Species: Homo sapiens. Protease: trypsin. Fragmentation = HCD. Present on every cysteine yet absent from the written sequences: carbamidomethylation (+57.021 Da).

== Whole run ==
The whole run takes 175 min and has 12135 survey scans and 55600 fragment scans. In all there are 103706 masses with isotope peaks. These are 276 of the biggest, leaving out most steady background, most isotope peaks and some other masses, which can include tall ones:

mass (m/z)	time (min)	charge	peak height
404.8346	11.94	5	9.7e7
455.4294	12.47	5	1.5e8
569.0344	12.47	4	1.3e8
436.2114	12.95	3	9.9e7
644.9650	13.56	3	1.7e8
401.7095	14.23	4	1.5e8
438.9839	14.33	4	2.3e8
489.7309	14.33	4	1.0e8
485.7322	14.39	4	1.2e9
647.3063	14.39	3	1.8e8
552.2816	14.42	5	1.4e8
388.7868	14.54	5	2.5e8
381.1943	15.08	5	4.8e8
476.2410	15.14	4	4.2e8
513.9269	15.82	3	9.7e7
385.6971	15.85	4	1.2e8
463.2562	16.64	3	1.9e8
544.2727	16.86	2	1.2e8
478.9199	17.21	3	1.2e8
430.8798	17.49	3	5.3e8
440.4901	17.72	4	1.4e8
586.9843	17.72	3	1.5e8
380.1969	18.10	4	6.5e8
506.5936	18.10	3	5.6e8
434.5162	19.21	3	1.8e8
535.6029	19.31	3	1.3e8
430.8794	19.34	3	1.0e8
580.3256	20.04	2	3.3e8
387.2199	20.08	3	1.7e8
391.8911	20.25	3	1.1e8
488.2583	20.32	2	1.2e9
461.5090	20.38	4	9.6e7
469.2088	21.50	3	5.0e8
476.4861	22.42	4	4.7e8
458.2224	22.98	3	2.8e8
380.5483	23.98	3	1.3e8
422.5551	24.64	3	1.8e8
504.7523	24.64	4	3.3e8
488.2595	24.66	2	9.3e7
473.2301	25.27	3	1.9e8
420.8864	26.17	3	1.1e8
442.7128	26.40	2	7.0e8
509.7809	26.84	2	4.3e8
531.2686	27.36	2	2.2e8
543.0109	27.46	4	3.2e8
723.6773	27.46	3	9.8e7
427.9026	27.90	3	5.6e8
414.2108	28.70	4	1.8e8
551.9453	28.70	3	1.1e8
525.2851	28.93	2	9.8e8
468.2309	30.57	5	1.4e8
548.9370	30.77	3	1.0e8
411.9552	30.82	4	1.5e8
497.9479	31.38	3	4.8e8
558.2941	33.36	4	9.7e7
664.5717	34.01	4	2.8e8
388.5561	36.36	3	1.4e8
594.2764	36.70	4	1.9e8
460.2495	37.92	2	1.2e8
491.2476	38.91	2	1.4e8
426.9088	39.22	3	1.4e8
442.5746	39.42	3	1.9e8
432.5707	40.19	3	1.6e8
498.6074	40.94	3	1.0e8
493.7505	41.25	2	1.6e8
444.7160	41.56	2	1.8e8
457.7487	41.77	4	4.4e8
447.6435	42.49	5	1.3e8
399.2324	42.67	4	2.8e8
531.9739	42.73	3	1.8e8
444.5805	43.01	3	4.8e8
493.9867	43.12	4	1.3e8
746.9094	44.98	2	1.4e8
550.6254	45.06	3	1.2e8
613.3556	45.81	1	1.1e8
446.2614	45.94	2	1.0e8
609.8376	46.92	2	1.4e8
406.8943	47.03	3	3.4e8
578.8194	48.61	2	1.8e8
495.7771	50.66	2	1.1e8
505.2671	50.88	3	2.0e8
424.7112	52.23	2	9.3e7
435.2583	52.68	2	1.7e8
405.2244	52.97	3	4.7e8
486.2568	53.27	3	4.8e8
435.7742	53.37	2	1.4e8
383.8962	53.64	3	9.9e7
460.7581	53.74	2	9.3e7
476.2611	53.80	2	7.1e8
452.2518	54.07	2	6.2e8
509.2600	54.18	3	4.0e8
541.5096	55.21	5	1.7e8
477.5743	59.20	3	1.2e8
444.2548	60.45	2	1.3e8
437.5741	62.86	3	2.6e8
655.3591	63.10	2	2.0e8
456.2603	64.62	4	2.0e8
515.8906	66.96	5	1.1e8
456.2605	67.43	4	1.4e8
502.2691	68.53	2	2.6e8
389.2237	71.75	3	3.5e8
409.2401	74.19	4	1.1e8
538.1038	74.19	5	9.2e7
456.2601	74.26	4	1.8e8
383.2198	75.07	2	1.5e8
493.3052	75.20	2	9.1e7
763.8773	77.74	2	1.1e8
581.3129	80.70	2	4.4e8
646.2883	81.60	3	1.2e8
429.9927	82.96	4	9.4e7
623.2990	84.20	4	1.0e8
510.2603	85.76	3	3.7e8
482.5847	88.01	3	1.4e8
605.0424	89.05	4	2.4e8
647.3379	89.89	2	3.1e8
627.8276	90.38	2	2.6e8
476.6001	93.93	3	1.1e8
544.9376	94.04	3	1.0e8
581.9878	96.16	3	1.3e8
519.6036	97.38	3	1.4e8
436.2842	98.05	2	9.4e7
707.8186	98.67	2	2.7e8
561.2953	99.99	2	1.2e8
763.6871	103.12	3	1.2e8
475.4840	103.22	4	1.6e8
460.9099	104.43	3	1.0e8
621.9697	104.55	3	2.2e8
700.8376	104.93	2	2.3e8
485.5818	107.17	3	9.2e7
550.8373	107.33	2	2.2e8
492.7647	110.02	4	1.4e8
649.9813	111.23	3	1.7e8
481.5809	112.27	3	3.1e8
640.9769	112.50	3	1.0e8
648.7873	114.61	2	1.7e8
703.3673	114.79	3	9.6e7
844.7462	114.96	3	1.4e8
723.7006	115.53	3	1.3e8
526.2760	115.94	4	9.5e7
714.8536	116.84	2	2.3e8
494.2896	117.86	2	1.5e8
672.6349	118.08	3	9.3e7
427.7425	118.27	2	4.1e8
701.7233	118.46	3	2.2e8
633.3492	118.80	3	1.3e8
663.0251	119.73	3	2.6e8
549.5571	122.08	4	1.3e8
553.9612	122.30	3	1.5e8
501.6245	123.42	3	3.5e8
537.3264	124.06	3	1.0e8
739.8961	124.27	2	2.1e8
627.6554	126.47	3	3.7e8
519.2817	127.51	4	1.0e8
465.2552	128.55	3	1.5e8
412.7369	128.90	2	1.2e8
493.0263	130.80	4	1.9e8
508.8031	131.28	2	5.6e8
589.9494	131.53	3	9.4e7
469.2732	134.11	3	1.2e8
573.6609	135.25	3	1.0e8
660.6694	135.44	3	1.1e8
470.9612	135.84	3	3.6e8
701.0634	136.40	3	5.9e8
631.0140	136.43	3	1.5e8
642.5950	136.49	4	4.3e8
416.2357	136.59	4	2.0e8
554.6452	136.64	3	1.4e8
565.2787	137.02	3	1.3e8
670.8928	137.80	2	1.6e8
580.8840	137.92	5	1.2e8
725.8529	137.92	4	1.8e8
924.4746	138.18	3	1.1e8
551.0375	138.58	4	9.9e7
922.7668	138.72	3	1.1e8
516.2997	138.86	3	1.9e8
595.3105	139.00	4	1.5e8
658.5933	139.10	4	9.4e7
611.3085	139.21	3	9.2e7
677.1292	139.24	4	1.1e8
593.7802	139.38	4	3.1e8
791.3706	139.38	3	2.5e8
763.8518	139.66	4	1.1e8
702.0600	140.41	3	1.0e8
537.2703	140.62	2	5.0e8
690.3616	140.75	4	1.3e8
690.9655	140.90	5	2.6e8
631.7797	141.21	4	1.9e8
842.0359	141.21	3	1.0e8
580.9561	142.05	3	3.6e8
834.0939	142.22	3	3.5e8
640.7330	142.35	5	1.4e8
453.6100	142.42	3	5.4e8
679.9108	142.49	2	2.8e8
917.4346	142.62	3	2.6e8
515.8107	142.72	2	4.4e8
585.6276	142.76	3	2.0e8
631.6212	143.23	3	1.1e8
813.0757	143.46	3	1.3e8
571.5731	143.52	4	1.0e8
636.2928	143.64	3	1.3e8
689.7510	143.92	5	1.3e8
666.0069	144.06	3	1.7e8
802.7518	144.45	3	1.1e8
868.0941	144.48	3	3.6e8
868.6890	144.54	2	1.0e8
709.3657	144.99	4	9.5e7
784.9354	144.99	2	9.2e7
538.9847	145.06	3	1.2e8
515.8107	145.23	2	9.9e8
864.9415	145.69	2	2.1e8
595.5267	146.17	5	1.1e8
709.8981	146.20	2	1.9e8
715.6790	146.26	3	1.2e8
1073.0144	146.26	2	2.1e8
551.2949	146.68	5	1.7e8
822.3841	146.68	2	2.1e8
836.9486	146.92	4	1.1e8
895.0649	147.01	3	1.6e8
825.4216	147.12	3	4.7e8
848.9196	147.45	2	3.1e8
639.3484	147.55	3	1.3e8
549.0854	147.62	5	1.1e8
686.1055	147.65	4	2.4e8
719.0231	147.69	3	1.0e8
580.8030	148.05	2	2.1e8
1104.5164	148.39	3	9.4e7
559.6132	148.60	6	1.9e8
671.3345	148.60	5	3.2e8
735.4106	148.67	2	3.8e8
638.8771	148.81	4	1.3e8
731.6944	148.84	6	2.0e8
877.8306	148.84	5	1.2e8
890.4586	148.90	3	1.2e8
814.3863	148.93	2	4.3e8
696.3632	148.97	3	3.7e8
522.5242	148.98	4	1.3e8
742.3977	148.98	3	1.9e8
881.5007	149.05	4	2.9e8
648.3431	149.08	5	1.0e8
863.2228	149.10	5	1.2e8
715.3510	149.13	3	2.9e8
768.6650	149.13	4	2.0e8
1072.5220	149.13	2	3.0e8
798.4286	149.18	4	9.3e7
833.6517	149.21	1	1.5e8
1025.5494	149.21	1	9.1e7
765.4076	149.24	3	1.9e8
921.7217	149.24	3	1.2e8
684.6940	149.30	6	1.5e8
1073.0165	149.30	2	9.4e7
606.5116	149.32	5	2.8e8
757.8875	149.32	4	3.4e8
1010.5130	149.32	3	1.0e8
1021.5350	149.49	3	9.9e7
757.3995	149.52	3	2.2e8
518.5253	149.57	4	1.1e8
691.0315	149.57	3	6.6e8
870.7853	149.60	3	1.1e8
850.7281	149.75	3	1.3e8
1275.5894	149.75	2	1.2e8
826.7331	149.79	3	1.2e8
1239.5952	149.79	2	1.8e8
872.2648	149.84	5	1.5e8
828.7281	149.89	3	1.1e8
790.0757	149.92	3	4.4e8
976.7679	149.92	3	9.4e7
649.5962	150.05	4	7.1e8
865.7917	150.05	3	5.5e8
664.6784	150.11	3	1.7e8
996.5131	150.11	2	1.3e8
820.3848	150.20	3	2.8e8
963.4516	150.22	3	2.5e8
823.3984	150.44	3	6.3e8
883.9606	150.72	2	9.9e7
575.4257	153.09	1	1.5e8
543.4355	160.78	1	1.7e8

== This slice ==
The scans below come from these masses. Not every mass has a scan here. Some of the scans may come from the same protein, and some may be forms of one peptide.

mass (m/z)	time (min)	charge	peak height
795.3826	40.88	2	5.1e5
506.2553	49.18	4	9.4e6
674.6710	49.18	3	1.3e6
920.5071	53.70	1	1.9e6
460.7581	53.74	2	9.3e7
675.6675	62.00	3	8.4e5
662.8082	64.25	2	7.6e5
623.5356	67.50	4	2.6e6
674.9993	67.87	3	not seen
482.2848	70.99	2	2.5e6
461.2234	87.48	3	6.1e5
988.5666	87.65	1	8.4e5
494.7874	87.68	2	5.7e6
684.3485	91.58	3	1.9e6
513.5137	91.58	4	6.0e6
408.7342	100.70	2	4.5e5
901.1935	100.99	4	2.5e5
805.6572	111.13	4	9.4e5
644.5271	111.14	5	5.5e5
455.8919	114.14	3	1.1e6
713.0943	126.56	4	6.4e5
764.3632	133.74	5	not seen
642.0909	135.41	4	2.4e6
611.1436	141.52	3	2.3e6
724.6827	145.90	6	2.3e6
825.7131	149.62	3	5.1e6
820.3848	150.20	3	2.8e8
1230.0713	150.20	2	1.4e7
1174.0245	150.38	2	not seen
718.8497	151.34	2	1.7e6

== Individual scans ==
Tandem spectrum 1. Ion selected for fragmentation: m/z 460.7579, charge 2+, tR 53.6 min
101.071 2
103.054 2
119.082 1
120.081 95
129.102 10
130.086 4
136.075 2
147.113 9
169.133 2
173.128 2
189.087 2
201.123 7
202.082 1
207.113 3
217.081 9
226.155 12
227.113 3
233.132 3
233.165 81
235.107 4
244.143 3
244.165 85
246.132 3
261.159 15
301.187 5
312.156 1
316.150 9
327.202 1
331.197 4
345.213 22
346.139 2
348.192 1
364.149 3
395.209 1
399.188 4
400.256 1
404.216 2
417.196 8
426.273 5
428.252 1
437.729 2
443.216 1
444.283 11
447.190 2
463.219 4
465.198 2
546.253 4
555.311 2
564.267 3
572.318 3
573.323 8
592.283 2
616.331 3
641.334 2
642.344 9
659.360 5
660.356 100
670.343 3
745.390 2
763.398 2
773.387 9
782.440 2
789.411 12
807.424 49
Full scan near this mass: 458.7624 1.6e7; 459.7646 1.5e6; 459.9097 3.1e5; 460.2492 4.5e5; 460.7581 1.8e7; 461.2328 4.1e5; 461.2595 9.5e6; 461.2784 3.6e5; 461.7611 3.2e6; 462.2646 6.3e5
Assigned peaks:
y6 660.36
immonium F 120.08
y2 244.17
a2 233.17
y7 807.42
y3 345.21
b2 261.16
y2-H2O 226.16
y7-H2O 789.41
y4 444.28
y1-H2O 129.10
internal SEV 316.15
y1 147.11
internal SE 217.08
y6-H2O 642.34
internal SEVT 417.20
y5 573.32
internal VT 201.12
y4-H2O 426.27
internal FS 235.11
internal FSEV 463.22
y1-NH3 130.09
internal FS-CO 207.11
internal FSE 364.15
internal FSE-H2O 346.14
internal SE-CO 189.09
y5-H2O 555.31
internal VT-CO 173.13
y7^2+ 404.22
b3 348.19
y3-H2O 327.20
y7-H2O^2+ 395.21
Hits:
  IFSEVTPK (prob. 99%)

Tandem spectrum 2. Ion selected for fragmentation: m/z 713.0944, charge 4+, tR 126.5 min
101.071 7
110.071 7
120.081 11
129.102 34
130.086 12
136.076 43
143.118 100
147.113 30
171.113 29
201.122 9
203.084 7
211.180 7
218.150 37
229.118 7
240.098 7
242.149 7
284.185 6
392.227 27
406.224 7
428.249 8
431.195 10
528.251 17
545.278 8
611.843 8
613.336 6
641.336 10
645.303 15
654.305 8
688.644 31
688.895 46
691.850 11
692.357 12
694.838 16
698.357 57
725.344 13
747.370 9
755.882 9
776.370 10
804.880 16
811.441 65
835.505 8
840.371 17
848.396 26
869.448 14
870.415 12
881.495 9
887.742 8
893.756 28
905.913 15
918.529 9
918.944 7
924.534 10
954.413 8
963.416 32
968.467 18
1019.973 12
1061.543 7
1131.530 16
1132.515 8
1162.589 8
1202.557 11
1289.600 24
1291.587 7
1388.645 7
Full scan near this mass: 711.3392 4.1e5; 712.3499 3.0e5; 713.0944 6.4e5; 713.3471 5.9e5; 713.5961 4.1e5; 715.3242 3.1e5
Assigned peaks:
a2 143.12
b8 811.44
b7 698.36
immonium Y 136.08
y2 218.15
y1-H2O 129.10
y18^2+ 963.42
y1 147.11
b2 171.11
y25^3+ 893.76
y16^2+ 848.40
y12 1289.60
y9 968.47
y8 840.37
y13^2+ 694.84
y15^2+ 804.88
y10 1131.53
y12^2+ 645.30
y17^2+ 905.91
y7 725.34
y19^2+ 1019.97
y1-NH3 130.09
y11 1202.56
y14^2+ 776.37
y2-NH3 201.12
y18-H2O^2+ 954.41
y6 654.31
b3 242.15
immonium Q 101.07
internal DI 229.12
b8^2+ 406.22
Hits:
  GIAGRQDILDDSGYVSAYKN[+0.9840]AGTYDAK (prob. 99%)

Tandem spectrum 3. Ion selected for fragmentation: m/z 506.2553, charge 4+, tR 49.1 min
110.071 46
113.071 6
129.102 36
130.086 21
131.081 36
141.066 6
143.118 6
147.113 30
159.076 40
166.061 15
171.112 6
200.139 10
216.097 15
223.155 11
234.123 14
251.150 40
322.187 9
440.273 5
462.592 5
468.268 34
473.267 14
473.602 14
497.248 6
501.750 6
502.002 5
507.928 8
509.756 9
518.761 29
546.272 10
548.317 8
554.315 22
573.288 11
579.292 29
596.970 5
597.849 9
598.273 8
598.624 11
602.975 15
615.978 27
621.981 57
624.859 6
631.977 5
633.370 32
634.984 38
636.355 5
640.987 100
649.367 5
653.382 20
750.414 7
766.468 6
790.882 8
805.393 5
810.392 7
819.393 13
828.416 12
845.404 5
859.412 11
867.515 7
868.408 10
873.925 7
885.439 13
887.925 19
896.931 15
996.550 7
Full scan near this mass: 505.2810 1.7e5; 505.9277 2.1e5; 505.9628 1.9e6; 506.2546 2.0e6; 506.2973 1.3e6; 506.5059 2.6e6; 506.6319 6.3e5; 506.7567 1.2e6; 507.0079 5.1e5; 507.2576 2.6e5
Assigned peaks:
y18^3+ 640.99
y17^3+ 621.98
immonium H 110.07
b2 159.08
a2 131.08
y1-H2O 129.10
y1 147.11
y9^2+ 518.76
y15^3+ 579.29
y1-NH3 130.09
y16^3+ 602.98
b3 216.10
y14^3+ 546.27
y9-H2O^2+ 509.76
y13^3+ 507.93
y14-NH3^2+ 810.39
b2-H2O 141.07
internal AV-CO 143.12
parent-H2O^4+ 501.75
internal AV 171.11
parent-NH3^4+ 502.00
Hits:
  TGGAVDRLTDTSRYTGSHK (prob. 90%)
Probably co-isolated: LHAVVETLVNHRK, 3+, precursor 505.96. Ions: b2 251.15, b3 322.19, y3 440.27, y4 554.32, b6 649.37, y5 653.38, b7 750.41, y6 766.47, y7 867.52, y8 996.55

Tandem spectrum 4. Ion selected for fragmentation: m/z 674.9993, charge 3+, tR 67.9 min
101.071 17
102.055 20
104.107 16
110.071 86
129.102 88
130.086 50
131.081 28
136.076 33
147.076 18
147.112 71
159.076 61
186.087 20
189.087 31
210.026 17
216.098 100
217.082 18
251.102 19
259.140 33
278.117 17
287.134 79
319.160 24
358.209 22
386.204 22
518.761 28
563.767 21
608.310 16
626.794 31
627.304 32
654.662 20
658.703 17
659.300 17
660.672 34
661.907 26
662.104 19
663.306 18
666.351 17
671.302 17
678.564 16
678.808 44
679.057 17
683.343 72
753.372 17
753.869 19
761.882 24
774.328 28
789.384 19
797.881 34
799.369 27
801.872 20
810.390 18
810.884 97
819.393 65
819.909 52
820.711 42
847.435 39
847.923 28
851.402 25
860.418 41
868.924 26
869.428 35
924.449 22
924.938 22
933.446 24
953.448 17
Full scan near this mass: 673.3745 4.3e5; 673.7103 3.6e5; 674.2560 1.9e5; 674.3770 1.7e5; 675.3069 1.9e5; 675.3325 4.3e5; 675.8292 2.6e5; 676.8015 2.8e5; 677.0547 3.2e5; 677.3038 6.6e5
Relative to scan 3, this peptide measures about 0.98 Da heavier. Recurring here: that scan's b2, b3, y1 and y9^2+.
Assigned peaks:
b3 216.10
y14-NH3^2+ 810.88
y1-H2O 129.10
immonium H 110.07
b4 287.13
y12^2+ 683.34
y1 147.11
y14^2+ 819.39
b2 159.08
y1-NH3 130.09
y15-NH3^2+ 860.42
y15^2+ M+1 869.43
a4 259.14
immonium Y 136.08
y11^2+ 626.79
internal TS 189.09
a2 131.08
y9^2+ 518.76
y15^2+ 868.92
y13^2+ 761.88
b5 386.20
y17-NH3^2+ 924.45
a5 358.21
internal GGA 186.09
b15-H2O^2+ 789.38
y13-NH3^2+ M+1 753.87
internal TD 217.08
y14-H2O^2+ 810.39
y13-NH3^2+ 753.37
Hits:
  TGGAVDR[+0.9840]LTDTSRYTGSHK (prob. 90%)

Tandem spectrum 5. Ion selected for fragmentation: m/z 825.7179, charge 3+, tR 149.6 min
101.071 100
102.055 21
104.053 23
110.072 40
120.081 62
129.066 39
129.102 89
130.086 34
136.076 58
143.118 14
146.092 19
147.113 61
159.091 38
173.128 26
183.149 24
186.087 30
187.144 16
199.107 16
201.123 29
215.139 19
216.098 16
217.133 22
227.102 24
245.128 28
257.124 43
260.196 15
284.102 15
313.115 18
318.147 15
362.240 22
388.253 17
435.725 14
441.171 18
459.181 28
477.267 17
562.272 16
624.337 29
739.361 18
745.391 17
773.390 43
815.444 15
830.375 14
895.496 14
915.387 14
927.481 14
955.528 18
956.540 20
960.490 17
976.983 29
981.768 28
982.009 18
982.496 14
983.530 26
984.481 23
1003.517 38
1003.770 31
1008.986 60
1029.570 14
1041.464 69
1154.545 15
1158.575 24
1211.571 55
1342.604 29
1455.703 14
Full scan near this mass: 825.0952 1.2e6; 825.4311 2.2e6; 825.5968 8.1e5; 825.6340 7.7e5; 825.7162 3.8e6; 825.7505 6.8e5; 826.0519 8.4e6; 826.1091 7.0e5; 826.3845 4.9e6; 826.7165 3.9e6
Assigned peaks:
a2 101.07
y1-H2O 129.10
y10 1041.46
immonium F 120.08
y1 147.11
y19^2+ 1008.99
y12 1211.57
b3 257.12
b2 129.07
y1-NH3 130.09
internal GQ 186.09
y13 1342.60
y19-CH4SO^2+ 976.98
y5 624.34
b5 459.18
internal PF 245.13
immonium M 104.05
y3 362.24
internal PF-CO 217.13
b5-H2O 441.17
y6 739.36
y4 477.27
internal QS 216.10
internal PFLGM[+15.9949] 562.27
internal LGM[+15.9949] 318.15
y11 1154.55
y14 1455.70
y16^2+ 830.38
Hits:
  AGQSDPFLGM[+15.9949]IMGLGGGMDFDSKK (prob. 98%)

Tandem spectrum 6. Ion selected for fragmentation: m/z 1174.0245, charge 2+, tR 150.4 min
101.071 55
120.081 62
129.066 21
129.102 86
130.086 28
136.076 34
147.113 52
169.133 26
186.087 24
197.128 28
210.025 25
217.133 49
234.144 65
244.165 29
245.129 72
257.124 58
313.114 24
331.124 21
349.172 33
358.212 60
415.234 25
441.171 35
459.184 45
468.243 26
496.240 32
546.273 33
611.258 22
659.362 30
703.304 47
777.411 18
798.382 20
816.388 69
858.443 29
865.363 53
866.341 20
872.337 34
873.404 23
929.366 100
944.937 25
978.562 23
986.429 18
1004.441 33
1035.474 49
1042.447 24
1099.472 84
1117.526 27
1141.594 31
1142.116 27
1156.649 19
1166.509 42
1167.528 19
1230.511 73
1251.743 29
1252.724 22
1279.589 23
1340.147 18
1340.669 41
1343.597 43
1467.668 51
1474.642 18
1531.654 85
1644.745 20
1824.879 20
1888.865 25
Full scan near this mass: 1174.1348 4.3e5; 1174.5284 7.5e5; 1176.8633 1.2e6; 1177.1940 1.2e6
Compared with scan 5, this peptide measures about 128.10 Da lighter. Shared peaks include that scan's b2, b3, b5 and y1. Shifted by that mass, divided by the ion's charge: that scan's y3 to 234.14 (y2 here), y4 to 349.17 (y3 here), y5 to 496.24 (y4 here), y6 to 611.26 (y5 here), y19^2+ to 944.94 (y18^2+ here).
Assigned peaks:
y9 929.37
y1-H2O 129.10
y15 1531.65
y11 1099.47
y12 1230.51
internal PF 245.13
b8 816.39
y2 234.14
immonium F 120.08
internal PFL 358.21
b3 257.12
a2 101.07
y9-CH4SO 865.36
y1 147.11
y15-CH4SO 1467.67
y11-CH4SO 1035.47
internal PF-CO 217.13
b7 703.30
b5 459.18
y13 1343.60
y12-CH4SO 1166.51
b5-H2O 441.17
y8 872.34
y3 349.17
b10 1004.44
internal PFLGM 546.27
y4 496.24
internal PFLGMI 659.36
y1-NH3 130.09
b11 1117.53
internal PFLG 415.23
y18^2+ 944.94
y18 1888.87
internal GQ 186.09
internal QSD-H2O 313.11
y10 1042.45
y13-CH4SO 1279.59
b9 873.40
y5 611.26
b2 129.07
internal QSD 331.12
y16 1644.75
b8-H2O 798.38
b10-H2O 986.43
y14 1474.64
Hits:
  AGQSDPFLGMIMGLGGGM[+15.9949]DFDSK (prob. 99%)

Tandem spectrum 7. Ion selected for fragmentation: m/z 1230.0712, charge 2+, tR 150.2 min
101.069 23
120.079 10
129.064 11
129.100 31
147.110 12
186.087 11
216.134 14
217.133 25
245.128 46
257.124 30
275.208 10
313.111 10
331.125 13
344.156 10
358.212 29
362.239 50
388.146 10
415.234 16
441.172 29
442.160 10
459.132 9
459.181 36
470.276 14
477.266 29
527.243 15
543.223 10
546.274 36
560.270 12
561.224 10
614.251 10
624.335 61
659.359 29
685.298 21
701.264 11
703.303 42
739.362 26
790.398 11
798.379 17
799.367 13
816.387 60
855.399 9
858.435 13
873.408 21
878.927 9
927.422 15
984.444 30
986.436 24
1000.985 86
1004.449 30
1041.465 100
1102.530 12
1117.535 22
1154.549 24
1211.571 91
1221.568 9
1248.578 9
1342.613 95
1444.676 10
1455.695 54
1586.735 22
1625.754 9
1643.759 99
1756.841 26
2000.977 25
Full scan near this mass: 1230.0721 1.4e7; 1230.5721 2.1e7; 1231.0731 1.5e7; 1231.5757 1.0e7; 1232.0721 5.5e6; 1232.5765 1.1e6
Against scan 5, this peptide measures about 16.00 Da lighter. Shared peaks include scan 5's y4, y5, y6, y10, y11, y12, y13 and y14. Moved by the same mass, divided by the ion's charge: scan 5's y19^2+ to 1000.99.
Assigned peaks:
y10 1041.47
y16 1643.76
y13 1342.61
y12 1211.57
y19^2+ 1000.99
y5 624.34
b8 816.39
y14 1455.70
y3 362.24
internal PF 245.13
b7 703.30
b5 459.18
internal PFLGM 546.27
b3 257.12
b10 1004.45
y9 984.44
y4 477.27
internal PFL 358.21
internal PFLGMI 659.36
b5-H2O 441.17
y17 1756.84
y6 739.36
y19 2000.98
internal PF-CO 217.13
b10-H2O 986.44
y11 1154.55
a2 101.07
b11 1117.54
y15 1586.74
b9 873.41
b7-H2O 685.30
b8-H2O 798.38
internal PFLG 415.23
y8 927.42
internal SK 216.13
internal QSD 331.13
b8-NH3 799.37
y1 147.11
internal GQ 186.09
b2 129.06
y2 275.21
b4 344.16
immonium F 120.08
internal GQSD 388.15
b5-NH3 442.16
b9-H2O 855.40
parent-NH3^2+ 1221.57
y17^2+ 878.93
b12 1248.58
y16-H2O 1625.75
Hits:
  AGQSDPFLGMIMGLGGGMDFDSKK (prob. 99%)

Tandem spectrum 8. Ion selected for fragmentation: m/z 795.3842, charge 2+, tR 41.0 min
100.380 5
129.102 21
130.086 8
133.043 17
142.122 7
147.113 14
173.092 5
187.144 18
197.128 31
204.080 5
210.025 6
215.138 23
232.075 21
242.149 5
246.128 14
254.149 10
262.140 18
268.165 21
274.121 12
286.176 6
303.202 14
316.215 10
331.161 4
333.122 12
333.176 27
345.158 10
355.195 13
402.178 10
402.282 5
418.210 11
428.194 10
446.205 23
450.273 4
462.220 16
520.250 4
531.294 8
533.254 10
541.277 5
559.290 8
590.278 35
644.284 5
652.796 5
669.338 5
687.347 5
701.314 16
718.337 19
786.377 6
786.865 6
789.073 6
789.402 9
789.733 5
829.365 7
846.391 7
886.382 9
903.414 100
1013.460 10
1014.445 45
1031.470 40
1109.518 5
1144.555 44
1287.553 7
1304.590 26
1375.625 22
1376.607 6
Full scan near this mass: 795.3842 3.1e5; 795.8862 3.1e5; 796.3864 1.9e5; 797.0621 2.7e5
Assigned peaks:
y9 903.41
y10-NH3 1014.45
y11 1144.56
y10 1031.47
y6 590.28
b2-H2O 197.13
y3 333.18
y12 1304.59
b2 215.14
b4 446.21
y13 1375.63
internal AC 232.08
b3-H2O 268.17
y1-H2O 129.10
y7 718.34
y2 262.14
a2 187.14
immonium C(cam) 133.04
y7-NH3 701.31
y4 462.22
y1 147.11
internal CL-CO 246.13
internal TAC 333.12
internal CL 274.12
a4 418.21
y10-H2O 1013.46
internal ACL 345.16
b4-H2O 428.19
y5 533.25
internal CLQ 402.18
y9-NH3 886.38
a5 531.29
b5 559.29
y1-NH3 130.09
y8 846.39
y12-NH3 1287.55
y8-NH3 829.37
parent-NH3^2+ 786.87
parent-H2O^2+ 786.38
b3 286.18
internal LQ 242.15
internal TA 173.09
b6-H2O 669.34
b6 687.35
y12-NH3^2+ 644.28
y12^2+ 652.80
b5-H2O 541.28
internal AC-CO 204.08
Hits:
  LTACLQGQQGAEADK (prob. 99%)

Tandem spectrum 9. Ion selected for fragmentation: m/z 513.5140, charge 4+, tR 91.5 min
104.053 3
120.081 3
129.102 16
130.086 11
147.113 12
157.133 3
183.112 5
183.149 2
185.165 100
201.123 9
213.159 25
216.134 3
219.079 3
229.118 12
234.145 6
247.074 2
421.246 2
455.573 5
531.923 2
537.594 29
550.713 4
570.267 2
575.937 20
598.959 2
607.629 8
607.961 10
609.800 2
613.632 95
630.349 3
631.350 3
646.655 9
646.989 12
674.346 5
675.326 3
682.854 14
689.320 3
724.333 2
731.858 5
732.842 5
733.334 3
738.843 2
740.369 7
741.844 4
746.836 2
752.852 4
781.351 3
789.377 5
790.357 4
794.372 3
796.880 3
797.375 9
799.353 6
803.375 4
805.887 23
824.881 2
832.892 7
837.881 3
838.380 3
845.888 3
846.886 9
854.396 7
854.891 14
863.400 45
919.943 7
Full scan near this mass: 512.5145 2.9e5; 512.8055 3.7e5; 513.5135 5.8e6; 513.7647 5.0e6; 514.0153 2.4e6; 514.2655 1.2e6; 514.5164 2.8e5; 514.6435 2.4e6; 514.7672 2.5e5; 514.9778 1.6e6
Assigned peaks:
a2 185.17
y15^3+ 613.63
y14^2+ 863.40
y13^3+ 537.59
b2 213.16
y13^2+ 805.89
y14^3+ 575.94
y1-H2O 129.10
y11^2+ 682.85
y14-NH3^2+ 854.89
y16^3+ M+1 646.99
y1 147.11
internal LD 229.12
y1-NH3 130.09
y16^3+ 646.66
internal LD-CO 201.12
y13-NH3^2+ 797.38
y15^2+ 919.94
y14-H2O^2+ 854.40
y12^2+ 740.37
y2 234.15
y11^3+ 455.57
y12-NH3^2+ 731.86
y11-NH3^2+ 674.35
immonium M 104.05
y2-H2O 216.13
y13-H2O^2+ 796.88
internal DM-CO 219.08
internal DM 247.07
Hits:
  LVLDMDSSRTRWQQTSK (prob. 99%)

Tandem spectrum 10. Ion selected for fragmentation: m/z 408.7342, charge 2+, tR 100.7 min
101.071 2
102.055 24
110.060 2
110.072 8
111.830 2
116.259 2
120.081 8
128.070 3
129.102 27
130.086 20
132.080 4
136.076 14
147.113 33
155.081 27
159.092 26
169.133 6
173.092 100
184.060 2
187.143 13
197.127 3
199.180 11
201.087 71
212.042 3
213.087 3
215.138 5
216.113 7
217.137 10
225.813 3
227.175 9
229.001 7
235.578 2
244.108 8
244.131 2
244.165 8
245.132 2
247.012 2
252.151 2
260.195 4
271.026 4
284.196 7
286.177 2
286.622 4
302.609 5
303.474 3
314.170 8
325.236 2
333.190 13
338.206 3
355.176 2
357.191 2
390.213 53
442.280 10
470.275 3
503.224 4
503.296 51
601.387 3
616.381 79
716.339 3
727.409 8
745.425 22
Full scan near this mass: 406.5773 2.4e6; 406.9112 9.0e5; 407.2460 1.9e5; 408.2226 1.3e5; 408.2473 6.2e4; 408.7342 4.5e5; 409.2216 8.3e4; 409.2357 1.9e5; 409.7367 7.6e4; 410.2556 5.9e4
Assigned peaks:
a2 173.09
y5 616.38
b2 201.09
y3 390.21
y4 503.30
y1 147.11
y1-H2O 129.10
immonium W 159.09
immonium E 102.06
y6 745.43
y1-NH3 130.09
y2 333.19
internal LL-CO 199.18
internal LL 227.18
b3 314.17
internal GW 244.11
y6-H2O 727.41
internal GW-CO 216.11
internal LLG 284.20
internal LLGW 470.28
internal LGW 357.19
a3 286.18
y4^2+ 252.15
Hits:
  AELLGWK (prob. 99%)

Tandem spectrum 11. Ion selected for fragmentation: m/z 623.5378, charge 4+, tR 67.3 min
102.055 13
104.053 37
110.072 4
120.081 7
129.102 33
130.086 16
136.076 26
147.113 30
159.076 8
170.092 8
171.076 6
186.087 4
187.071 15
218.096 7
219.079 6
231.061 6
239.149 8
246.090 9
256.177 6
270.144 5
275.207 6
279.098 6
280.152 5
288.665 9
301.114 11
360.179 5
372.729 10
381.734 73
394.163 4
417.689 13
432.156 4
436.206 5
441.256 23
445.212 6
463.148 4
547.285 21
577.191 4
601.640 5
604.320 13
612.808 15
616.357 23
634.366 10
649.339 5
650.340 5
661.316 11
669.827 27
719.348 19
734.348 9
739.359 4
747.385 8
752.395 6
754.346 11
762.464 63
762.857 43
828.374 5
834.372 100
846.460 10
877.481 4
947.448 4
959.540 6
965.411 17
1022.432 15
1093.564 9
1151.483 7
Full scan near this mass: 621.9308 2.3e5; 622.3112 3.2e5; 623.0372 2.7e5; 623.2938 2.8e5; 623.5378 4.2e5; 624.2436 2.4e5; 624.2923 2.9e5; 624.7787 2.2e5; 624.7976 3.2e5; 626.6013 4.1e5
Assigned peaks:
immonium M 104.05
y1-H2O 129.10
y1 147.11
y1-NH3 130.09
immonium F 120.08
y2 275.21
y6 739.36
Hits:
  AGQSDPFLGM[+15.9949]IMGLGGGM[+15.9949]DFDSKK (prob. 20%)
  AGQSDPFLGMIM[+15.9949]GLGGGM[+15.9949]DFDSKK (prob. 20%)
  AGQSDPFLGM[+15.9949]IM[+15.9949]GLGGGMDFDSKK (prob. 20%)

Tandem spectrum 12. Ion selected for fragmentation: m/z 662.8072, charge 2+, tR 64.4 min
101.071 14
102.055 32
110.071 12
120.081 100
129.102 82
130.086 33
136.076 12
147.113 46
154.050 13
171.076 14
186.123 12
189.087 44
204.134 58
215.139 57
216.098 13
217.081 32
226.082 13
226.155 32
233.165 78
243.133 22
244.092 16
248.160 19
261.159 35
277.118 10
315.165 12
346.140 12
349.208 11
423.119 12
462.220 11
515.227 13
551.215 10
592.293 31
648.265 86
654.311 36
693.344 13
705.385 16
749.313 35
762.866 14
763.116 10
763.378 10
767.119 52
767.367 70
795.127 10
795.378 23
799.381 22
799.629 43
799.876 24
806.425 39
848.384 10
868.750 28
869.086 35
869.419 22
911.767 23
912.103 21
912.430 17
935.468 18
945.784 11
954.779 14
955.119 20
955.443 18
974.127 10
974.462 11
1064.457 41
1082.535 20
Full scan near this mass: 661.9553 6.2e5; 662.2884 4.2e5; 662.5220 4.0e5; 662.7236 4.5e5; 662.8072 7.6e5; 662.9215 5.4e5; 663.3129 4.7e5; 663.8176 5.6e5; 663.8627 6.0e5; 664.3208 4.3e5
Against scan 1, this peptide measures about 404.10 Da heavier. Shared peaks include that scan's b2. Shifted by that mass: scan 1's y1 to 551.22 (y4 here), y2 to 648.27 (y5 here), y3 to 749.31 (y6 here), y4 to 848.38 (y7 here), y6 to 1064.46 (y9 here).
Assigned peaks:
immonium F 120.08
y5 648.27
a2 233.17
y9 1064.46
b2 261.16
y6 749.31
immonium E 102.06
internal PKCE 515.23
y3 423.12
y7 848.38
y4 551.22
Hits:
  IFSEVTPKCED (prob. 99%)

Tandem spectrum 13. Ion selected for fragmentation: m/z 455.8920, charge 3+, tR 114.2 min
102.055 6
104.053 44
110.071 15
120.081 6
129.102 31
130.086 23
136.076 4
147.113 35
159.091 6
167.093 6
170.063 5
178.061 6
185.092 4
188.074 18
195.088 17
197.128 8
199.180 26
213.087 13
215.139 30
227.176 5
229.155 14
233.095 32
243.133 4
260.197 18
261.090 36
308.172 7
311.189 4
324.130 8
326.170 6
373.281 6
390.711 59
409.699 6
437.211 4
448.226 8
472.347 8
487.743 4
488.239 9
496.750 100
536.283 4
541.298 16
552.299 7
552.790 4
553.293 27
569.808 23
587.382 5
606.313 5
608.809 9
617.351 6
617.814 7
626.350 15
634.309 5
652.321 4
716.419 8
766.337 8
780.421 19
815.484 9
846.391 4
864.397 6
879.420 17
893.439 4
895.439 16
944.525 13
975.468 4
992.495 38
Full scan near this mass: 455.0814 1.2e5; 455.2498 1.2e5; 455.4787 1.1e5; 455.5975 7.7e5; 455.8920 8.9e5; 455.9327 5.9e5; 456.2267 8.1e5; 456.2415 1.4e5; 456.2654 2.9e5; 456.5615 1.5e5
Assigned peaks:
y7^2+ 496.75
y5^2+ 390.71
immonium M 104.05
y7 992.50
b2 261.09
y1 147.11
a2 233.10
y1-H2O 129.10
internal EL-CO 215.14
y8^2+ 553.29
y1-NH3 130.09
y5 780.42
y6 895.44
internal PD 213.09
y7-NH3^2+ 488.24
y9-H2O^2+ 608.81
y6^2+ 448.23
y9^2+ 617.81
immonium W 159.09
immonium E 102.06
internal LPD 326.17
y4 617.35
internal YRQW 634.31
y7-H2O^2+ 487.74
internal EL 243.13
immonium Y 136.08
y7-NH3 975.47
internal PD-CO 185.09
internal PDYRQW 846.39
Hits:
  MELPDYRQWK (prob. 99%)
Probably co-isolated: LLGHEVEDVIIK, 3+, precursor 455.60. Ions: b2 227.18, y2 260.20, y3 373.28, y4 472.35, y6 716.42, y7 815.48, b8 893.44, y8 944.53

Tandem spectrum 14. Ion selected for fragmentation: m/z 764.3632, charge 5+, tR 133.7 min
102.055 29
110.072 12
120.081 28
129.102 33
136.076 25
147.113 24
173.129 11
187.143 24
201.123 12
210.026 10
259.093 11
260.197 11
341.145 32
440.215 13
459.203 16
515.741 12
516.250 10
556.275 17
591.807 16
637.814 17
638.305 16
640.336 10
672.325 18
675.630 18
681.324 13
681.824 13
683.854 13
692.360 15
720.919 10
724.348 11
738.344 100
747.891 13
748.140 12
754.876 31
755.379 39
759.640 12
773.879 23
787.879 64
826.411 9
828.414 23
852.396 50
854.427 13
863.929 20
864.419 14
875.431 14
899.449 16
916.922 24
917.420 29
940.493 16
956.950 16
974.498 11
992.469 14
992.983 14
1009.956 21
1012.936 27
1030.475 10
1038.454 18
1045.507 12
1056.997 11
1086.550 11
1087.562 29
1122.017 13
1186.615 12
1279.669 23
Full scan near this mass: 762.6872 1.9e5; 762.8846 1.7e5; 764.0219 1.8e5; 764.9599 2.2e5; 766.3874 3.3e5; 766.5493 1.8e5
Assigned peaks:
b12^2+ 738.34
b13^2+ 787.88
b14^2+ 852.40
y15^2+ M+1 755.38
y1-H2O 129.10
y15^2+ 754.88
b15^2+ M+1 917.42
immonium E 102.06
immonium F 120.08
immonium Y 136.08
y1 147.11
b15^2+ 916.92
y16^2+ 828.41
y12 1279.67
b17^2+ 1009.96
y17^2+ 863.93
b11-H2O^2+ 672.33
b29^3+ 1038.45
b9^2+ 556.28
b10^2+ 637.81
y18^2+ 899.45
y11^2+ 591.81
y19^3+ 638.31
y19^2+ 956.95
y20^2+ 992.47
y8 875.43
b11^2+ M+1 681.82
b11^2+ 681.32
y13^2+ 683.85
immonium H 110.07
internal VT 201.12
y21^2+ 1057.00
internal VT-CO 173.13
y9 974.50
y2 260.20
internal EE 259.09
y12^2+ 640.34
Hits:
  RSRCFGFVTYSNVEEADAAM[+15.9949]AASPHAVDGNTVELK at M+2 (prob. 99%)

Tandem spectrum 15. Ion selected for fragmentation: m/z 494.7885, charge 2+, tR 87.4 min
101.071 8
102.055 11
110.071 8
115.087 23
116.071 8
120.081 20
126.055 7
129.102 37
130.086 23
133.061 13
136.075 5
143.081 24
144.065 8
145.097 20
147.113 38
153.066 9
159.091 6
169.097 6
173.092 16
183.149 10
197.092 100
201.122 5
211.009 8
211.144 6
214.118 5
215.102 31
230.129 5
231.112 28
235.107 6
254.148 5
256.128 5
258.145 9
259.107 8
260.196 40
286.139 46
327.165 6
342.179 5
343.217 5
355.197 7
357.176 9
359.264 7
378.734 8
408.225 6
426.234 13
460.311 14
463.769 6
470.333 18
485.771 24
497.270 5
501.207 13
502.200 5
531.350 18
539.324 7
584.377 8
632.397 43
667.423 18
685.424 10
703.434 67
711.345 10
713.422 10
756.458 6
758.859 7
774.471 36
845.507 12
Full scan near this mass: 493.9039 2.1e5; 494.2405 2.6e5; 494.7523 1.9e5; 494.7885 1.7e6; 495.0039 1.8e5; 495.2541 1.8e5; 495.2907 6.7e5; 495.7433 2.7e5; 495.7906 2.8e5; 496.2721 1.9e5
Assigned peaks:
b2-H2O 197.09
y7 703.43
b3 286.14
y6 632.40
y2 260.20
y1 147.11
y1-H2O 129.10
y8 774.47
b2 215.10
internal AA 143.08
internal AA-CO 115.09
y1-NH3 130.09
internal AT-CO 145.10
y5 531.35
internal AT 173.09
y4 460.31
y9 845.51
y7-H2O 685.42
a3 258.15
b4 357.18
y8-H2O^2+ 378.73
b1 144.07
a1 116.07
y3 359.26
y8-H2O 756.46
y7-H2O^2+ 343.22
internal AAA 214.12
internal TV 201.12
Hits:
  [+42.0106]-TAAATATVLK (prob. 99%)

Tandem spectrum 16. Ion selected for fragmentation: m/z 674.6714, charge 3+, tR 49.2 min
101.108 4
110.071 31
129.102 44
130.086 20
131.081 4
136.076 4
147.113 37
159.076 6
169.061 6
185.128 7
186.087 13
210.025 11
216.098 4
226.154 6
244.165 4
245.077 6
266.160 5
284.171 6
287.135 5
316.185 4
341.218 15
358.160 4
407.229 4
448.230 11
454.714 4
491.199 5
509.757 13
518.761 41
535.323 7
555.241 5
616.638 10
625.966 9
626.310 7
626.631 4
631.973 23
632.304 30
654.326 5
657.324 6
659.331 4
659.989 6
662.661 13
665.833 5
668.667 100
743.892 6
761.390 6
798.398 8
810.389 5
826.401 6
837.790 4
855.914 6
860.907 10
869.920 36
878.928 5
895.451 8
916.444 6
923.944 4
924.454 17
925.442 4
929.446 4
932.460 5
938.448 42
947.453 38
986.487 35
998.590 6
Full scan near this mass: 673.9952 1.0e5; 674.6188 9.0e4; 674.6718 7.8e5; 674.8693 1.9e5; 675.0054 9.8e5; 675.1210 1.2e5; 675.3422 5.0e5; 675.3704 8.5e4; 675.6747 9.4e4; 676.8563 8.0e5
Same neutral mass as scan 3, at another charge and at about the same time. Recurring here: scan 3's b2, b3, y1 and y9^2+.
Assigned peaks:
parent-H2O^3+ 668.67
y1-H2O 129.10
b18^2+ 938.45
y9^2+ 518.76
y1 147.11
b17^2+ 869.92
b10 986.49
immonium H 110.07
y1-NH3 130.09
y9-H2O^2+ 509.76
internal GGA 186.09
b17-H2O^2+ 860.91
y16-NH3^2+ 895.45
y13^2+ 761.39
y2 284.17
b16^2+ 826.40
b7 657.32
b2 159.08
y14-NH3^2+ 810.39
y17^2+ 932.46
y2-H2O 266.16
b4 287.14
b13^2+ 665.83
immonium K 101.11
b3 216.10
immonium Y 136.08
b18-H2O^2+ 929.45
a2 131.08
Hits:
  TGGAVDRLTDTSRYTGSHK (prob. 99%)

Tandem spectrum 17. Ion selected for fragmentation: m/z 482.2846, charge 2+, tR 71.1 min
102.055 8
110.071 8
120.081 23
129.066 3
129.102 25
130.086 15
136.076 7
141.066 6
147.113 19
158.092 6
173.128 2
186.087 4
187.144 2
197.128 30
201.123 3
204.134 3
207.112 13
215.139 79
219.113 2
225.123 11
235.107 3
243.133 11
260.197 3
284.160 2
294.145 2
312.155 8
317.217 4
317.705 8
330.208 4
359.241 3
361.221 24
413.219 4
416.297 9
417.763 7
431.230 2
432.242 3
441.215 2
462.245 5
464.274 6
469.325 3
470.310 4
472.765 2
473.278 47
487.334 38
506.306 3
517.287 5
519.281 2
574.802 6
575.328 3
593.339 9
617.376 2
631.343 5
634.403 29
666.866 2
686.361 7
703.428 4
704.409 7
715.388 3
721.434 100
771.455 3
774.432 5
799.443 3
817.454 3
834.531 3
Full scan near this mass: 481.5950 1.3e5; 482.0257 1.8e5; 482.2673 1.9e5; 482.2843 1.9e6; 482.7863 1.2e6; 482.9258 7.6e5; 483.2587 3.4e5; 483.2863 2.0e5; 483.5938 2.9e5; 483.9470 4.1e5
Assigned peaks:
y6 721.43
a2 215.14
parent-H2O^2+ 473.28
y4 487.33
y5 634.40
y1-H2O 129.10
y6^2+ 361.22
immonium F 120.08
y1 147.11
y1-NH3 130.09
internal SF-CO 207.11
b2 243.13
b2-H2O 225.12
y3 416.30
b3-H2O 312.16
y5^2+ 317.71
a1 102.06
b6-H2O 686.36
y6-NH3 704.41
y7^2+ 417.76
internal SFAR 462.25
y6-H2O 703.43
y4-NH3 470.31
internal LS 201.12
internal SF 235.11
y2 260.20
b7 817.45
b7-H2O 799.44
y4-H2O 469.33
internal LS-CO 173.13
y5-NH3 617.38
internal FA 219.11
Hits:
  ELSFARIK (prob. 99%)

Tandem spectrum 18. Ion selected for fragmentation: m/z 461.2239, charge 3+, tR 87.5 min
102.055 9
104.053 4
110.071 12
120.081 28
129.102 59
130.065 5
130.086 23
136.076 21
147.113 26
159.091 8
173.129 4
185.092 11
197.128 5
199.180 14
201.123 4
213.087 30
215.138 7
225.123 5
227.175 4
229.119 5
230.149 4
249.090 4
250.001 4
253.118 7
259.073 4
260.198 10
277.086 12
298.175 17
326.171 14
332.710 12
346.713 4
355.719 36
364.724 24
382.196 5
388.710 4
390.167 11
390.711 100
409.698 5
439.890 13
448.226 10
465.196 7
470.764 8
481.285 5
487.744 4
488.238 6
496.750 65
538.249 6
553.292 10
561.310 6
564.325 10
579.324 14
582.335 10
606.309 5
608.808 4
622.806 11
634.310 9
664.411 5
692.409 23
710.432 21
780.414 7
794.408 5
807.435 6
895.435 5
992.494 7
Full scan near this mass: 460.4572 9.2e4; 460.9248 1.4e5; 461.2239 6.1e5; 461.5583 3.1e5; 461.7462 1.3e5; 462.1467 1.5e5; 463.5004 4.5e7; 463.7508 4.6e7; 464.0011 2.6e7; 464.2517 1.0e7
Relative to scan 13, this peptide measures about 16.00 Da heavier. The peaks in common include that scan's y1, y5, y5^2+, y6, y6^2+, y7, y7^2+ and y8^2+. Moved by the same mass: that scan's b2 to 277.09.
Assigned peaks:
y5^2+ 390.71
y7^2+ 496.75
y1-H2O 129.10
b2-CH4SO 213.09
y1 147.11
y1-NH3 130.09
immonium Y 136.08
b3-CH4SO 326.17
parent-CH4SO^3+ 439.89
b2 277.09
b3 390.17
y6^2+ 448.23
y8^2+ 553.29
internal YRQW 634.31
immonium E 102.06
immonium W 159.09
y5 780.41
y7 992.49
y7-NH3^2+ 488.24
b5-CH4SO 538.25
y6 895.44
y5-NH3^2+ 382.20
a2 249.09
immonium M 104.05
b2-H2O 259.07
y9-H2O^2+ 608.81
y7-H2O^2+ 487.74
Hits:
  M[+15.9949]ELPDYRQWK (prob. 99%)

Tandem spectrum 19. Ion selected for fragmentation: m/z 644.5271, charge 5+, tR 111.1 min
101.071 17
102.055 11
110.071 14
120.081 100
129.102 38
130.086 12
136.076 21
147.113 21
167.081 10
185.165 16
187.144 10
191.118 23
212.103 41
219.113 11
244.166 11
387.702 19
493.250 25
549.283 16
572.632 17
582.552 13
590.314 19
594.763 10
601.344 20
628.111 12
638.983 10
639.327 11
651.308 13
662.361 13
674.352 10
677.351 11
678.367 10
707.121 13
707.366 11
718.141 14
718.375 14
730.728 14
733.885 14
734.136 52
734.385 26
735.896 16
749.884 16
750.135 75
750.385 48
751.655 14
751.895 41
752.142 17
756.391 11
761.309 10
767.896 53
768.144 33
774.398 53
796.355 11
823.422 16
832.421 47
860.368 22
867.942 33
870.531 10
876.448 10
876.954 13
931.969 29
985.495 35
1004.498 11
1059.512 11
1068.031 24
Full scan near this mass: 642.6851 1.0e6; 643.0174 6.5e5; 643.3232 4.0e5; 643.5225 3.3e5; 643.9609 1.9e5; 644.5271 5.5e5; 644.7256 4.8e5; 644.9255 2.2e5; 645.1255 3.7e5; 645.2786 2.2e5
Assigned peaks:
y8 774.40
b14^2+ 832.42
y1-H2O 129.10
y10 985.50
b15^2+ 867.94
b16^2+ 931.97
y10^2+ 493.25
b20^2+ 1068.03
y1 147.11
y8^2+ 387.70
y6 590.31
immonium Q 101.07
b14-H2O^2+ 823.42
immonium H 110.07
b12^2+ 718.38
y1-NH3 130.09
y8-H2O 756.39
y2 244.17
b20-NH3^2+ 1059.51
a1 102.06
b10^2+ 639.33
y7 677.35
Hits:
  ELEDLVRREHASIDAQSGAGVPNPSTSASPK (prob. 90%)

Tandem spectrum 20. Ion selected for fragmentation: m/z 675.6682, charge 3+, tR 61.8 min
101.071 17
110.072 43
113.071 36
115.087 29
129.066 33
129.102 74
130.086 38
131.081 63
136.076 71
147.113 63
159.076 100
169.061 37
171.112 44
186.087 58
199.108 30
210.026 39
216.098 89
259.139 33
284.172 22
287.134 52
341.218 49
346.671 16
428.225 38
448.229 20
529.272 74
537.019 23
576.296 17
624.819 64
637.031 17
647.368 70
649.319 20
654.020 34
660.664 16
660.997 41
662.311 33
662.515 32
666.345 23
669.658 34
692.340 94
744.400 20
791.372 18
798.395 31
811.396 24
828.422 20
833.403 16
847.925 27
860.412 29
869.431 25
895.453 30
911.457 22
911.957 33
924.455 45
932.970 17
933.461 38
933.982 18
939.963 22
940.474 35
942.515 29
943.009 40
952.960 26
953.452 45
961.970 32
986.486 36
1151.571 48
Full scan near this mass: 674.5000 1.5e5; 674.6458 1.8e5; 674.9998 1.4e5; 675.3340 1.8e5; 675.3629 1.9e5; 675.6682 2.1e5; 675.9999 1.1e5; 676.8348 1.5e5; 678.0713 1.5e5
Assigned peaks:
b2 159.08
y6 692.34
b3 216.10
y1-H2O 129.10
y5 529.27
immonium Y 136.08
a2 131.08
y1 147.11
internal GGA 186.09
b4 287.13
immonium H 110.07
y1-NH3 130.09
y4 428.23
b10 986.49
a4 259.14
y2 284.17
y6^2+ 346.67
Hits:
  TGGAVDRLTDTSRYTGSHK at M+3 (prob. 90%)

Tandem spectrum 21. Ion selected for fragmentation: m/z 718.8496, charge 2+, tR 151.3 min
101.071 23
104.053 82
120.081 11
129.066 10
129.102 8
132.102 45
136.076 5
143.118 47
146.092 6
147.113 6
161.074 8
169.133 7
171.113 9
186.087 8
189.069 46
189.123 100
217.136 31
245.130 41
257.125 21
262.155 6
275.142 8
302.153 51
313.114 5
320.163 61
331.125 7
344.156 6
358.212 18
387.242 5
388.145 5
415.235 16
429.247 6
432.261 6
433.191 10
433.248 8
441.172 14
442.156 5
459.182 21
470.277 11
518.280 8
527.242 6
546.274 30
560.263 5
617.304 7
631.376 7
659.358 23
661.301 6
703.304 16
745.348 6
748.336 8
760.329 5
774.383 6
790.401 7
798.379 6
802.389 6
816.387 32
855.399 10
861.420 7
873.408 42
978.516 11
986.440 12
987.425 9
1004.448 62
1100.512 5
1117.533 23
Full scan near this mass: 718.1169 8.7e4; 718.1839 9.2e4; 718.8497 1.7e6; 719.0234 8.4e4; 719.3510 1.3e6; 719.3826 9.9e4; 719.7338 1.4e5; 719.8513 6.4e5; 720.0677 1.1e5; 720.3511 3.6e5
Against scan 7, this peptide measures about 1022.44 Da lighter. The peaks in common include scan 7's b3, b4, b5, b7, b8, b9, b10 and b11. Shifted by that mass: scan 7's y11 to 132.10 (y1 here), y12 to 189.12 (y2 here), y13 to 320.16 (y3 here), y14 to 433.25 (y4 here), y19 to 978.52 (y9 here).
Assigned peaks:
y2 189.12
immonium M 104.05
b10 1004.45
y3 320.16
y3-H2O 302.15
internal GM 189.07
y1 132.10
b9 873.41
internal PF 245.13
b8 816.39
internal PFLGM 546.27
b11 1117.53
internal PFLGMI 659.36
a2 101.07
b5 459.18
b3 257.13
internal PFL 358.21
b7 703.30
y4-H2O 415.24
b5-H2O 441.17
b10-H2O 986.44
y9 978.52
immonium F 120.08
b2 129.07
internal GMIM 433.19
b9-H2O 855.40
y2-H2O 171.11
b10-NH3 987.43
y4 433.25
internal GQ 186.09
internal GM-CO 161.07
internal QSD 331.13
b4 344.16
b8-H2O 798.38
b5-NH3 442.16
internal QSD-H2O 313.11
b11-NH3 1100.51
internal GQSD 388.15
Hits:
  AGQSDPFLGMIMGL (prob. 99%)

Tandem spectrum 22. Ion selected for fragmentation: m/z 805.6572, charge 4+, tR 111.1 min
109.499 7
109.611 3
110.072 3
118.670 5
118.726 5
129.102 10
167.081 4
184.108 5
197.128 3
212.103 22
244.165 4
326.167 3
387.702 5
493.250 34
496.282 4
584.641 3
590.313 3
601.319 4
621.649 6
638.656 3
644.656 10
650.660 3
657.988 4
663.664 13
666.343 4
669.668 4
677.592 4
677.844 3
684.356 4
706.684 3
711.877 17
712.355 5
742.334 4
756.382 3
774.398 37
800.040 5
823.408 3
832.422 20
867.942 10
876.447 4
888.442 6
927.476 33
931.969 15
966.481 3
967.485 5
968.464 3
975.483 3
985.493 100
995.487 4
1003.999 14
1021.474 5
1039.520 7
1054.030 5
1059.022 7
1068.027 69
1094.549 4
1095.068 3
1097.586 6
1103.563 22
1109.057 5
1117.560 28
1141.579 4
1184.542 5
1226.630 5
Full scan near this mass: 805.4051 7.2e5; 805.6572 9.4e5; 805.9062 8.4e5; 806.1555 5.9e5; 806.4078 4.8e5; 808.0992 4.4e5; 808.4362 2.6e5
Assigned peaks:
y10 985.49
b20^2+ 1068.03
y8 774.40
y10^2+ 493.25
b21^2+ 1117.56
internal PN 212.10
b14^2+ 832.42
b16^2+ 931.97
b18^2+ 1004.00
y1-H2O 129.10
b15^2+ 867.94
b20-H2O^2+ 1059.02
b19^2+ 1039.52
b16^3+ 621.65
y9 888.44
b21-NH3^2+ 1109.06
y8^2+ 387.70
y10-H2O 967.49
b20^3+ 712.36
internal PN-CO 184.11
b11-NH3^2+ 666.34
b18-NH3^2+ 995.49
b18^3+ 669.67
y2 244.17
y12 1141.58
y10-NH3 968.46
b17^3+ 650.66
b17^2+ 975.48
y6 590.31
internal VP 197.13
y8-H2O 756.38
b17-H2O^2+ 966.48
immonium H 110.07
Hits:
  ELEDLVRREHASIDAQSGAGVPNPSTSASPK at M+1 (prob. 90%)

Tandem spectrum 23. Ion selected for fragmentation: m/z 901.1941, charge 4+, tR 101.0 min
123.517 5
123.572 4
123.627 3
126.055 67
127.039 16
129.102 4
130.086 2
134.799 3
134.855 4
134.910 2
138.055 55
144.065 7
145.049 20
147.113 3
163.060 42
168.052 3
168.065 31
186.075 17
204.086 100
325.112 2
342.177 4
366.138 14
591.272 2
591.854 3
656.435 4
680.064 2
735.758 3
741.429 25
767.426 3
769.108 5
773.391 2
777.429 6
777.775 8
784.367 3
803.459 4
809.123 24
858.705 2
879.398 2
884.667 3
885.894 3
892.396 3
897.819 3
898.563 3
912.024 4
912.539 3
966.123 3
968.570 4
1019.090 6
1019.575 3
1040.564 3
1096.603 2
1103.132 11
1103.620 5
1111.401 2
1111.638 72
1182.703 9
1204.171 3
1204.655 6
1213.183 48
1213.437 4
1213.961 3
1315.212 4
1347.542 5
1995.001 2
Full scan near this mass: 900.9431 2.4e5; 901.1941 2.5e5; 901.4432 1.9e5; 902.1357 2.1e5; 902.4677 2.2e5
Assigned peaks:
ox HexNAc 204.09
Y0^2+ 1111.64
ox HexNAc fragment 138.06
Y1^2+ 1213.18
ox HexNAc-2H2O 168.07
Y0^3+ 741.43
Y1^3+ 809.12
ox HexNAc-H2O 186.08
ox HexHexNAc 366.14
y11 1182.70
ox HexNAc fragment 144.07
y19^2+ 1019.09
y18^2+ 968.57
y1-H2O 129.10
y17^2+ 912.02
y6 656.44
y11^2+ 591.85
b10 1040.56
y1 147.11
y1-NH3 130.09
Hits:
  N[+1378.4757]ATLAEQAKLPATEKPVLLSK at M+1 (prob. 90%)

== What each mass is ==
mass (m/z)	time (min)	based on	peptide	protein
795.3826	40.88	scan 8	LTACLQGQQGAEADK	ARHGAP44
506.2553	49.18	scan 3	TGGAVDRLTDTSRYTGSHK	TPPP3
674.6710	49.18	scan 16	TGGAVDRLTDTSRYTGSHK	TPPP3
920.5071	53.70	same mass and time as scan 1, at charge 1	IFSEVTPK	SIRT2
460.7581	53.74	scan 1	IFSEVTPK	SIRT2
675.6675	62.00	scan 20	TGGAVDRLTDTSRYTGSHK at M+3	TPPP3
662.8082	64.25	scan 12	IFSEVTPKCED	SIRT2
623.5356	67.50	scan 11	AGQSDPFLGM[+15.9949]IMGLGGGM[+15.9949]DFDSKK (only a guess)	SIRT2, if the peptide is right
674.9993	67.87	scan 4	TGGAVDR[+0.9840]LTDTSRYTGSHK	TPPP3
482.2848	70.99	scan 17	ELSFARIK	PHLDA3
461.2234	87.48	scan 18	M[+15.9949]ELPDYRQWK	NDUFB3
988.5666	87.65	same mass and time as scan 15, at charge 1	[+42.0106]-TAAATATVLK	PHLDA3
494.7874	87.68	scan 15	[+42.0106]-TAAATATVLK	PHLDA3
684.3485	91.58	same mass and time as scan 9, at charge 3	LVLDMDSSRTRWQQTSK	ARHGAP44
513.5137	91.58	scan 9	LVLDMDSSRTRWQQTSK	ARHGAP44
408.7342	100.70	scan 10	AELLGWK	SIRT2
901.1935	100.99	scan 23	N[+1378.4757]ATLAEQAKLPATEKPVLLSK at M+1	HYOU1
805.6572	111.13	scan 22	ELEDLVRREHASIDAQSGAGVPNPSTSASPK at M+1	SIRT2
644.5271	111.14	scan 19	ELEDLVRREHASIDAQSGAGVPNPSTSASPK	SIRT2
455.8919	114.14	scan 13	MELPDYRQWK	NDUFB3
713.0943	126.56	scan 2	GIAGRQDILDDSGYVSAYKN[+0.9840]AGTYDAK	TPPP3
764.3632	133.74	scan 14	RSRCFGFVTYSNVEEADAAM[+15.9949]AASPHAVDGNTVELK at M+2	HNRNPA0
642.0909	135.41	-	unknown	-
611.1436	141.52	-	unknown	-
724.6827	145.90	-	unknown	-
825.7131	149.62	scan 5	AGQSDPFLGM[+15.9949]IMGLGGGMDFDSKK	SIRT2
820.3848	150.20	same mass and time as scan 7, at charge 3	AGQSDPFLGMIMGLGGGMDFDSKK	SIRT2
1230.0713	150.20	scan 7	AGQSDPFLGMIMGLGGGMDFDSKK	SIRT2
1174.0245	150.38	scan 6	AGQSDPFLGMIMGLGGGM[+15.9949]DFDSK	SIRT2
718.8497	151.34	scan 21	AGQSDPFLGMIMGL	SIRT2

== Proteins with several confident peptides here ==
- Scans 1, 5, 6, 7, 10, 12, 19, 21 and 22: 7 peptides of NAD-dependent protein deacetylase sirtuin-2 (SIRT2, Q8IXJ6). These scans cover residues 213-223, 290-313, 332-338 and 340-370 of its 389 residues. Scan 11 may belong here too.
- Scans 2, 3, 4, 16 and 20: 2 peptides of Tubulin polymerization-promoting protein family member 3 (TPPP3, Q9BW30). These scans cover residues 118-136 and 147-173 of its 176 residues.
- Scans 8 and 9: 2 peptides of Rho GTPase-activating protein 44 (ARHGAP44, Q17R89). These scans cover residues 50-64 and 145-161 of its 818 residues.
- Scans 15 and 17: 2 peptides of Pleckstrin homology-like domain family A member 3 (PHLDA3, Q9Y5J5). These scans cover residues 2-11 and 52-59 of its 127 residues.